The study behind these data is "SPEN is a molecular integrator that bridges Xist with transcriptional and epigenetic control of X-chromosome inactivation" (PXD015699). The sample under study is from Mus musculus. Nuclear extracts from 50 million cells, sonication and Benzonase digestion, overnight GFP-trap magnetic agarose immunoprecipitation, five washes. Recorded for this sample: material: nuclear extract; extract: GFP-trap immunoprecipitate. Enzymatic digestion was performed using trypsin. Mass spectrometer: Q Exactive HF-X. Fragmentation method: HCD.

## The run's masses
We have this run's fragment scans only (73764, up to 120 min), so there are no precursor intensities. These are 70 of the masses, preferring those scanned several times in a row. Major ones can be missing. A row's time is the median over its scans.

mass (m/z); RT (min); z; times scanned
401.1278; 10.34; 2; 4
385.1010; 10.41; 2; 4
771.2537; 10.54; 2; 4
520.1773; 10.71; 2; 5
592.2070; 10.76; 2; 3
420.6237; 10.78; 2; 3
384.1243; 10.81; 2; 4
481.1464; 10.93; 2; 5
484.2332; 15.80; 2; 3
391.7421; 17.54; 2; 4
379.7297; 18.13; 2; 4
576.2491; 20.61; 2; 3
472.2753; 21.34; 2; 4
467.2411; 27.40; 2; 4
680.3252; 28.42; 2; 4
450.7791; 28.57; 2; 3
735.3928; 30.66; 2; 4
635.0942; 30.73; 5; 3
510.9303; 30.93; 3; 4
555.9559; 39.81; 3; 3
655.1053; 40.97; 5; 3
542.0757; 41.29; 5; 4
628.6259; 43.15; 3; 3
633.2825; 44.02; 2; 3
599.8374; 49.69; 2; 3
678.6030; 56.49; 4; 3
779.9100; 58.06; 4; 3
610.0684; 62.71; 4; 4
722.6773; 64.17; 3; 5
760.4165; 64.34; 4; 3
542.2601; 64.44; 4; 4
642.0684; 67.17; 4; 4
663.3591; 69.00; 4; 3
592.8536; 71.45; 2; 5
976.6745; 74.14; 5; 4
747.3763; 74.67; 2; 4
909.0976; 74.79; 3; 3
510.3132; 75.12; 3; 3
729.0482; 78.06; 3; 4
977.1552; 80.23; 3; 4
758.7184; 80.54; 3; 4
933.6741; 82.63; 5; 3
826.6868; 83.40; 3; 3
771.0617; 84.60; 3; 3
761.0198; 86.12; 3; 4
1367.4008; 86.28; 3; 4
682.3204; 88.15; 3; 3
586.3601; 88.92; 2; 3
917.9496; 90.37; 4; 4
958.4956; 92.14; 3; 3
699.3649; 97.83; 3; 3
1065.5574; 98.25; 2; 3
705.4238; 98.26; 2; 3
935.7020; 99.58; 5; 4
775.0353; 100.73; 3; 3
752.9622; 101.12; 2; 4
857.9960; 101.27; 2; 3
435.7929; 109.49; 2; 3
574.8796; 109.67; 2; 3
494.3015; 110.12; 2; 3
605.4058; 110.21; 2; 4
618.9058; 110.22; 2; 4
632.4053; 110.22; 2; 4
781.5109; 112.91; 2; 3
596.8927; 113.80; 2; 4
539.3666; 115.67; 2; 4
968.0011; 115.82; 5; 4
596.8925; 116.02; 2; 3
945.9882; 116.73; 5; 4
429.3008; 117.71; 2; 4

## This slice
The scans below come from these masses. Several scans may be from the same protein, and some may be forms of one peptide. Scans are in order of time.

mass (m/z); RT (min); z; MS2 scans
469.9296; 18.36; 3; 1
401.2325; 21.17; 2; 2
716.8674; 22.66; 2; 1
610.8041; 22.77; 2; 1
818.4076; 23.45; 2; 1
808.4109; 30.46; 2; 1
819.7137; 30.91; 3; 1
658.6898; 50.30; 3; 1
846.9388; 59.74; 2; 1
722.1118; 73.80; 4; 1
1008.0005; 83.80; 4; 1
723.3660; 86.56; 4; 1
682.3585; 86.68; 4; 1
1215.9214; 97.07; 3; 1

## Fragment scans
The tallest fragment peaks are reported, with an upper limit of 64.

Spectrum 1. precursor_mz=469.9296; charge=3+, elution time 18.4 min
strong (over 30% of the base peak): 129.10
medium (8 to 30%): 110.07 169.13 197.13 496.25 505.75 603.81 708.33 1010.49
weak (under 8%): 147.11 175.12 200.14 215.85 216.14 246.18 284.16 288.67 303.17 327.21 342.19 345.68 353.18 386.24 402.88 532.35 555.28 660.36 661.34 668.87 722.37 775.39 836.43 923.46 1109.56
Fragment ions: 147.11 [y1 +K]; 246.18 [y2 +V]; 532.35 [y5 +GTK]; 668.87 [y13++]; 342.19 [b4]; 661.34 [b7 +VYG]; 775.39 [b8 +N]; 129.10 [y1-H2O]; 660.36 [y13-NH3++]
First choice: AGGRVYGNTGTKVK [fairly confident]

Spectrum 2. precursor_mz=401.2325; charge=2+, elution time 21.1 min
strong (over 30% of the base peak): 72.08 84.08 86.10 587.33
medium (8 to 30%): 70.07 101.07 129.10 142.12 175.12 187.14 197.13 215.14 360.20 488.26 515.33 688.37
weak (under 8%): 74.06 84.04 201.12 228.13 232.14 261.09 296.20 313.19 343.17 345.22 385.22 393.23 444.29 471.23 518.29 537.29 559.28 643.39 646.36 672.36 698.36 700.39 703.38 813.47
Fragment ions: 175.12 [y1 +R]; 232.14 [y2 +G]; 360.20 [y3 +Q]; 488.26 [y4 +Q]; 587.33 [y5 +V]; 688.37 [y6 +T]; 215.14 [b2 +IT]; 343.17 [y3-NH3]; 471.23 [y4-NH3]; 197.13 [b2-H2O]; 296.20 [b3-H2O]; 187.14 [a2]; 201.12 [internal TV]; 228.13 [internal VQ]; 72.08 [V immonium]; 74.06 [T immonium]; 84.04 [Q-NH3 immonium]; 86.10 [L/I immonium]; 101.07 [Q immonium]
First choice: ITVQQGR [confident]

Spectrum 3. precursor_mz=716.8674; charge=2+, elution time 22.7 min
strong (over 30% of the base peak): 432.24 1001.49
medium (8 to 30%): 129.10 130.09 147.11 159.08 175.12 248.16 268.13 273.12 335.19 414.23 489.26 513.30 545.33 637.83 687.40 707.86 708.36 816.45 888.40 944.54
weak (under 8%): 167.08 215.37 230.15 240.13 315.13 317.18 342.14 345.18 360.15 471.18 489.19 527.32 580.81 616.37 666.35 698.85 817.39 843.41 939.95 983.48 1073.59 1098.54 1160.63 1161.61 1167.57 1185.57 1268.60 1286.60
Fragment ions: 147.11 [y1 +K]; 248.16 [y2 +T]; 335.19 [y3 +S]; 432.24 [y4 +P]; 545.33 [y5 +L]; 616.37 [y6 +A]; 687.40 [y7 +A]; 816.45 [y8 +E]; 944.54 [y9 +K]; 1073.59 [y10 +E]; 580.81 [y11++ +S]; 637.83 [y12++ +N]; 666.35 [y13++ +G]; 159.08 [b2 +TG]; 273.12 [b3 +N]; 360.15 [b4 +S]; 489.19 [b5 +E]; 888.40 [b9]; 1001.49 [b10 +L]; 1098.54 [b11 +P]; 1185.57 [b12 +S]; 129.10 [y1-H2O]; 130.09 [y1-NH3]; 230.15 [y2-H2O]; 317.18 [y3-H2O]; 414.23 [y4-H2O]; 527.32 [y5-H2O]; 342.14 [b4-H2O]; 471.18 [b5-H2O]; 983.48 [b10-H2O]; 1167.57 [b12-H2O]; 1268.60 [b13-H2O]; 707.86 [prec-H2O++]; 708.36 [prec-NH3++]; 345.18 [internal SEK]
First choice: TGNSEKEAALPSTK [confident]

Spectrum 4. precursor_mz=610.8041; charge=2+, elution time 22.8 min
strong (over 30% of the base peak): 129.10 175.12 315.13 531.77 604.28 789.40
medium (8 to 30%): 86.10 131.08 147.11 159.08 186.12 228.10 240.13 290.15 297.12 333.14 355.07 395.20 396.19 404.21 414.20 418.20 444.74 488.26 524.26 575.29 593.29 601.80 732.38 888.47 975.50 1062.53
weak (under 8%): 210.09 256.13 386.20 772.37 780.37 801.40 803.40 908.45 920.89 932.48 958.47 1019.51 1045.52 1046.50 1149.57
Fragment ions: 175.12 [y1 +R]; 290.15 [y2 +D]; 418.20 [y3 +Q]; 604.28 [y4 +W]; 732.38 [y5 +K]; 789.40 [y6 +G]; 395.20 [y6++]; 888.47 [y7 +V]; 444.74 [y7++]; 975.50 [y8 +S]; 488.26 [y8++]; 1062.53 [y9 +S]; 531.77 [y9++]; 1149.57 [y10 +S]; 575.29 [y10++]; 159.08 [b2 +AS]; 333.14 [b4 +SS]; 803.40 [b8]; 1046.50 [b10 +QD]; 772.37 [y6-NH3]; 386.20 [y6-H2O++]; 958.47 [y8-NH3]; 228.10 [b3-H2O]; 315.13 [b4-H2O]; 414.20 [b5-H2O]; 131.08 [a2]; 601.80 [prec-H2O++]; 186.12 [internal GK]
First choice: ASSSVGKWQDR [confident]

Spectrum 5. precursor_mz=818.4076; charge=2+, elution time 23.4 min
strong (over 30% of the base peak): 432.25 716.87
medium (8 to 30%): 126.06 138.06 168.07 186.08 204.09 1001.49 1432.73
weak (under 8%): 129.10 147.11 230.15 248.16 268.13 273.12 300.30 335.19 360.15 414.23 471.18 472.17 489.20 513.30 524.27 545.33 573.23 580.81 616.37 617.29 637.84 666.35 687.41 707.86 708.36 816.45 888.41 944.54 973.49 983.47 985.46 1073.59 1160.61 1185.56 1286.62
Fragment ions: 147.11 [y1 +K]; 248.16 [y2 +T]; 335.19 [y3 +S]; 432.25 [y4 +P]; 545.33 [y5 +L]; 616.37 [y6 +A]; 687.41 [y7 +A]; 816.45 [y8 +E]; 944.54 [y9 +K]; 1073.59 [y10 +E]; 1160.61 [y11 +S]; 580.81 [y11++]; 637.84 [y12++ +N]; 666.35 [y13++ +G]; 273.12 [b3 +TGN]; 360.15 [b4 +S]; 489.20 [b5 +E]; 617.29 [b6 +K]; 888.41 [b9 +EAA]; 1001.49 [b10 +L]; 1286.62 [b13 +PST]; 129.10 [y1-H2O]; 230.15 [y2-H2O]; 414.23 [y4-H2O]; 471.18 [b5-H2O]; 472.17 [b5-NH3]; 983.47 [b10-H2O]; 973.49 [a10]; 138.06 [HexNAc fragment]; 168.07 [HexNAc-2H2O]; 186.08 [HexNAc-H2O]; 204.09 [HexNAc]; 716.87 [Y0++]; 1432.73 [Y0]
First choice: TGNSEKEAALPSTK, carrying O-linked sugar of composition HexNAc1 (+203.079 Da) at an undetermined site [fairly confident]

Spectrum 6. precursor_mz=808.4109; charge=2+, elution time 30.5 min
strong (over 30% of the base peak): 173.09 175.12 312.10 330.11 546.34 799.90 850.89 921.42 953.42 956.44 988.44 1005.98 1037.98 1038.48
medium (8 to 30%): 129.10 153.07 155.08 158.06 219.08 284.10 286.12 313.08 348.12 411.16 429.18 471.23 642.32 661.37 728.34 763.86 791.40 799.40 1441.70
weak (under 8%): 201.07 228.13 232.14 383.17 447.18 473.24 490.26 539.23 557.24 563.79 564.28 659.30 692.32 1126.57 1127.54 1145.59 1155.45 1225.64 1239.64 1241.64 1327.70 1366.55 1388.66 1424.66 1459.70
Fragment ions: 175.12 [y1 +R]; 490.26 [y4 +LSD]; 1145.59 [y10]; 1388.66 [y12 +NE]; 1459.70 [y13 +A]; 471.23 [b4]; 1126.57 [b10]; 563.79 [b10++]; 1239.64 [b11 +L]; 1441.70 [b13 +SD]; 473.24 [y4-NH3]; 1424.66 [b13-NH3]; 799.40 [prec-H2O++]; 799.90 [prec-NH3++]; 564.28 [b10++ isotope]
First choice: RANENSNIQVLSDR [fairly confident]

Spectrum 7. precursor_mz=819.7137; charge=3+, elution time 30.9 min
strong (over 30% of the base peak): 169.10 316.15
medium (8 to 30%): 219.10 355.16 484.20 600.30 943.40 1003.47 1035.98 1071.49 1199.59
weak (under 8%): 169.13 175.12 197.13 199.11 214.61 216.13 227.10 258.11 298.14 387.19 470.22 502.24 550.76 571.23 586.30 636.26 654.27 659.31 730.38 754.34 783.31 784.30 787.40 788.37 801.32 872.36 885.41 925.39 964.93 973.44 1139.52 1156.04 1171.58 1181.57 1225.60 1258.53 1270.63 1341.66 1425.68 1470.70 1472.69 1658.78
Fragment ions: 219.10 [y2 +AE]; 316.15 [y3 +P]; 387.19 [y4 +A]; 216.13 [b2 +SK]; 730.38 [b7]; 787.40 [b8 +G]; 1003.47 [b10 +SE]; 502.24 [b10++]; 550.76 [b11++ +P]; 1199.59 [b12 +V]; 600.30 [b12++]; 1425.68 [b14 +PE]; 885.41 [b17++ +QES]; 1035.98 [b20++ +TEA]; 1071.49 [b21++ +A]; 298.14 [y3-H2O]; 199.11 [b2-NH3]; 1181.57 [b12-H2O]; 169.10 [internal AP]; 169.13 [internal PV-CO]; 197.13 [internal PV]; 227.10 [internal EP]; 258.11 [internal EQ]; 355.16 [internal PEQ]; 484.20 [internal PEQE]; 571.23 [internal PEQES]
First choice: SKEGKEAGSEPVPEQESTEAAPAE [fairly confident]

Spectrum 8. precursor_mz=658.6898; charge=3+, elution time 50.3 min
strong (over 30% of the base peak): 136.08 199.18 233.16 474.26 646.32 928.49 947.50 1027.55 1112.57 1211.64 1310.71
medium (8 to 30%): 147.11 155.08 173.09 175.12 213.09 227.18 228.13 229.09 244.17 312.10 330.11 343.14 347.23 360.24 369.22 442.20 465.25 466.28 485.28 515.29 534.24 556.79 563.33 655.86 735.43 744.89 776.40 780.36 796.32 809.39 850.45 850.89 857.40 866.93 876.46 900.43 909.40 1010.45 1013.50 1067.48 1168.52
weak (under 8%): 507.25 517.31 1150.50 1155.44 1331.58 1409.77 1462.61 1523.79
Fragment ions: 147.11 [y1 +K]; 347.23 [y3 +TV]; 735.43 [y7]; 850.45 [y8 +D]; 947.50 [y9 +P]; 474.26 [y9++]; 928.49 [b8]; 1027.55 [b9 +V]; 465.25 [y9-H2O++]; 233.16 [a2]
First choice: FLTRPSPEVPDTSTVTVK [fairly confident]

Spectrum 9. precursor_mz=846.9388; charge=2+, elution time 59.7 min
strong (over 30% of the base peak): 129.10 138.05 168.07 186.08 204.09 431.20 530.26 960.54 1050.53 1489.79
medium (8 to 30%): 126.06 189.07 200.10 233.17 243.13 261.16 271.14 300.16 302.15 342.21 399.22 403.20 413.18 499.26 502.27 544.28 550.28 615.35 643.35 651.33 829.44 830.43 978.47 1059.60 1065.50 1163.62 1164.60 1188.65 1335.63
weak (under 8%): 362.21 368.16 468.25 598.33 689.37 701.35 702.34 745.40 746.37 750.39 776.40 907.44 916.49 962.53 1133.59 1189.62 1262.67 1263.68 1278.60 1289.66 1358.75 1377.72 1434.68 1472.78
Fragment ions: 261.16 [y2 +NK]; 362.21 [y3 +T]; 550.28 [y5 +ST]; 651.33 [y6 +T]; 750.39 [y7 +V]; 960.54 [y9 +IP]; 1059.60 [y10 +V]; 1188.65 [y11 +E]; 1358.75 [y13 +GL]; 189.07 [b2 +MG]; 302.15 [b3 +L]; 431.20 [b4 +E]; 530.26 [b5 +V]; 643.35 [b6 +I]; 129.10 [y1-H2O]; 829.44 [y8-H2O]; 830.43 [y8-NH3]; 413.18 [b4-H2O]; 403.20 [a4]; 502.27 [a5]; 615.35 [a6]; 138.05 [HexNAc fragment]; 168.07 [HexNAc-2H2O]; 186.08 [HexNAc-H2O]; 204.09 [HexNAc]; 745.40 [Y0++]; 1489.79 [Y0]; 243.13 [internal LE]; 300.16 [internal GLE]; 399.22 [internal GLEV]
First choice: MGLEVIPVTSTTNK with O-linked sugar of composition HexNAc1 (+203.079 Da); the site is not settled [fairly confident]

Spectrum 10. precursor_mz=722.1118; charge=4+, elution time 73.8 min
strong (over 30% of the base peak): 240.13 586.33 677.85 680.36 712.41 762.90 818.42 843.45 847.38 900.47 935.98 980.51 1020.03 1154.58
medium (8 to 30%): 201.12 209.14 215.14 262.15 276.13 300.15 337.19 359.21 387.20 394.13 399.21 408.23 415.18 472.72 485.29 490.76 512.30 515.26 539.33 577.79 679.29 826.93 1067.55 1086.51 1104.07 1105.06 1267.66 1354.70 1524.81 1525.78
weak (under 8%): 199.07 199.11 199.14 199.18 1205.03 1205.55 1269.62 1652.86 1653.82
Fragment ions: 262.15 [y2 +SR]; 399.21 [y3 +H]; 512.30 [y4 +L]; 712.41 [y6 +SL]; 843.45 [y7 +M]; 980.51 [y8 +H]; 490.76 [y8++]; 1067.55 [y9 +S]; 1154.58 [y10 +S]; 577.79 [y10++]; 1267.66 [y11 +L]; 1354.70 [y12 +S]; 677.85 [y12++]; 1524.81 [y14 +GL]; 762.90 [y14++]; 1652.86 [y15 +Q]; 826.93 [y15++]; 900.47 [y16++ +F]; 935.98 [y17++ +A]; 1020.03 [y19++ +PA]; 680.36 [y19+++]; 1104.07 [y21++ +PA]; 300.15 [b3 +LAD]; 415.18 [b4 +D]; 679.29 [b6 +YT]; 847.38 [b8 +PA]; 1086.51 [b11 +PAA]; 818.42 [y15-NH3++]; 199.11 [internal TP]; 201.12 [internal LS]; 240.13 [internal APA]; 276.13 [internal FQ]; 337.19 [internal PAPA]; 387.20 [internal PAAF]; 394.13 [internal DDY]; 408.23 [internal PAPAA]; 515.26 [internal PAAFQ]
First choice: LADDYTPAPAAFQGLSLSSHMSLLHSR [confident]

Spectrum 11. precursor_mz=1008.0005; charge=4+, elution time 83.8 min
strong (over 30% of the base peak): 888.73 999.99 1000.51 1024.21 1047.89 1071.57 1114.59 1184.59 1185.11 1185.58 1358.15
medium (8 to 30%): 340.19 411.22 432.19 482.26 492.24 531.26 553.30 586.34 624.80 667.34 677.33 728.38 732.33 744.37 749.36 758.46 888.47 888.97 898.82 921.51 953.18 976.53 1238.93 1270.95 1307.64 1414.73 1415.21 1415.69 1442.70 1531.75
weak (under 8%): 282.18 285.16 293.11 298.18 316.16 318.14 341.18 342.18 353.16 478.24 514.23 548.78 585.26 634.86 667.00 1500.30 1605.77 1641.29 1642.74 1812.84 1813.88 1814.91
Fragment ions: 728.38 [y5]; 744.37 [y11++]; 1814.91 [y14 +LVD]; 999.99 [y16++ +PS]; 667.00 [y16+++]; 1185.11 [y19++ +PSW]; 1307.64 [y22++ +SSA]; 1358.15 [y23++ +T]; 1531.75 [y26++ +PHL]; 1270.95 [y33+++]; 316.16 [b3 +AFP]; 749.36 [b7]; 1415.69 [b13]; 732.33 [b7-NH3]; 285.16 [internal NVA]; 298.18 [internal PSL]; 318.14 [internal PYG]; 342.18 [internal GNVA]; 432.19 [internal PYGN]; 531.26 [internal PYGNV]; 667.34 [y16+++ isotope]
First choice: AFPYGNVAFPHLTSSAPSWPSLVDTTKQWDYYARR [fairly confident]

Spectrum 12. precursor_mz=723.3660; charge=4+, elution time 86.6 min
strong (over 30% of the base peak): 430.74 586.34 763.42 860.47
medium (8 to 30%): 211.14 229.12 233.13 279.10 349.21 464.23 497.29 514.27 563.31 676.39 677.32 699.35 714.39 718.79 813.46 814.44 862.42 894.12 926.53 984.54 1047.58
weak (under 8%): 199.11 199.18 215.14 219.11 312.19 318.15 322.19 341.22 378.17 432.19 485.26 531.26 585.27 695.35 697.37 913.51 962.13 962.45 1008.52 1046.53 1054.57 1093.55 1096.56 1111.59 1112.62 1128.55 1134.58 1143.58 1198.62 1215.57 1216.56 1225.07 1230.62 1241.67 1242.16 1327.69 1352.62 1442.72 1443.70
Fragment ions: 349.21 [y3 +TTK]; 464.23 [y4 +D]; 563.31 [y5 +V]; 676.39 [y6 +L]; 763.42 [y7 +S]; 860.47 [y8 +P]; 430.74 [y8++]; 1046.53 [y9 +W]; 1230.62 [y11 +PS]; 219.11 [b2 +AF]; 1327.69 [y25-H2O++]; 699.35 [b13-H2O++]; 318.15 [internal PYG]; 432.19 [internal PYGN]; 531.26 [internal PYGNV]
First choice: AFPYGNVAFPHLTSSAPSWPSLVDTTK [fairly confident]

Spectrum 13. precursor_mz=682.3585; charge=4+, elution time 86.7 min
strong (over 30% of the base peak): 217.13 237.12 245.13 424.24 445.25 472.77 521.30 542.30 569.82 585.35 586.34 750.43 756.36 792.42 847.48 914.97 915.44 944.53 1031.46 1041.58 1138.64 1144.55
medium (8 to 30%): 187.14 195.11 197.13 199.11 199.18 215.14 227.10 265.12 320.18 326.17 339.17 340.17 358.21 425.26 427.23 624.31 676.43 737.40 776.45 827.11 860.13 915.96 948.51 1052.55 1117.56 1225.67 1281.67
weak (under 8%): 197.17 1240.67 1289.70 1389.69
Fragment ions: 425.26 [y3 +LHR]; 750.43 [y6 +PLD]; 847.48 [y7 +P]; 424.24 [y7++]; 944.53 [y8 +P]; 472.77 [y8++]; 1041.58 [y9 +P]; 521.30 [y9++]; 1138.64 [y10 +P]; 569.82 [y10++]; 1225.67 [y11 +S]; 756.36 [b8]; 1031.46 [b11 +MSG]; 1144.55 [b12 +L]; 195.11 [internal PP]; 217.13 [internal PF-CO]; 245.13 [internal PF]; 326.17 [internal PLD]; 358.21 [internal LPF]; 445.25 [internal PFLS]; 542.30 [internal PFLSP]
First choice: KGPDPGGFMSGLPFLSPPPPPLDLHR [fairly confident]

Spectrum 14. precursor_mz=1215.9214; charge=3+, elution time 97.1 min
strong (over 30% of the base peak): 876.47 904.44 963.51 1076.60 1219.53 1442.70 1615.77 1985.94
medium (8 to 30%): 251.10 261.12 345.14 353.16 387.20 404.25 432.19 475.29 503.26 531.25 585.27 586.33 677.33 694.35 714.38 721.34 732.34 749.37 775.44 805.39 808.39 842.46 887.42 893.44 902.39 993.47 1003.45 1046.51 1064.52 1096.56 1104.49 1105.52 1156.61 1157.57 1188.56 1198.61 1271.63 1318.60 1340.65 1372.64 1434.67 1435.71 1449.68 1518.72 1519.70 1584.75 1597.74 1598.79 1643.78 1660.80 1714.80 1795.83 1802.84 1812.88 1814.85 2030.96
Relative to scan 11, the neutral mass is about 383.23 Da lighter. Recurring here: scan 11's b7. Moved by the same mass, divided by the ion's charge: scan 11's y5 to 345.14 (y2 here), y16++ to 808.39 (y13++ here), y19++ to 993.47 (y16++ here).
Fragment ions: 345.14 [y2 +YY]; 902.39 [y6]; 1003.45 [y7 +T]; 1104.49 [y8 +T]; 1219.53 [y9 +D]; 1318.60 [y10 +V]; 1518.72 [y12 +SL]; 1615.77 [y13 +P]; 808.39 [y13++]; 1985.94 [y16 +PSW]; 993.47 [y16++]; 749.37 [b7]; 1064.52 [b10 +AFP]; 1660.80 [b16]; 2030.96 [b19 +PSW]; 1271.63 [b24++]; 1597.74 [y13-H2O]; 732.34 [b7-NH3]; 1046.51 [b10-H2O]; 1643.78 [b16-NH3]; 432.19 [internal PYGN]; 531.25 [internal PYGNV]
First choice: AFPYGNVAFPHLTSSAPSWPSLVDTTKQWDYY [fairly confident]

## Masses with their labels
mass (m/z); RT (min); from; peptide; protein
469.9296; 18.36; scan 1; AGGRVYGNTGTKVK; Fip1l1
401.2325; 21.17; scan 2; ITVQQGR; Fip1l1
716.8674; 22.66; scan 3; TGNSEKEAALPSTK; Fip1l1
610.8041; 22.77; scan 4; ASSSVGKWQDR; Fip1l1
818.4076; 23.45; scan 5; TGNSEKEAALPSTK + O-linked sugar of composition HexNAc1 (+203.079 Da) (site open); Fip1l1
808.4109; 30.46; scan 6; RANENSNIQVLSDR; Fip1l1
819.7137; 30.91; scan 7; SKEGKEAGSEPVPEQESTEAAPAE; Fip1l1
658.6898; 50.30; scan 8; FLTRPSPEVPDTSTVTVK; Zfhx2
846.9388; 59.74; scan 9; MGLEVIPVTSTTNK with O-linked sugar of composition HexNAc1 (+203.079 Da) (unlocalised); Fip1l1
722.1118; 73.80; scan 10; LADDYTPAPAAFQGLSLSSHMSLLHSR; Zfhx2
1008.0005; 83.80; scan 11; AFPYGNVAFPHLTSSAPSWPSLVDTTKQWDYYARR; Fip1l1
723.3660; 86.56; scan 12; AFPYGNVAFPHLTSSAPSWPSLVDTTK; Fip1l1
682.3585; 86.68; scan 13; KGPDPGGFMSGLPFLSPPPPPLDLHR; Zfhx2
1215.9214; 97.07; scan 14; AFPYGNVAFPHLTSSAPSWPSLVDTTKQWDYY; Fip1l1

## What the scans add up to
- Scans 1, 2, 3, 4, 5, 6, 7, 9, 11, 12 and 14: 10 peptides of Pre-mRNA 3'-end-processing factor FIP1 (Fip1l1, Q9D824). These scans cover residues 123-136, 196-230, 264-274, 307-320, 408-442 and 558-581 of its 581 residues.
- Scans 8, 10 and 13: 3 peptides of Zinc finger homeobox protein 2 (Zfhx2, Q2MHN3). These scans cover residues 289-306, 414-440 and 1303-1328 of its 2562 residues.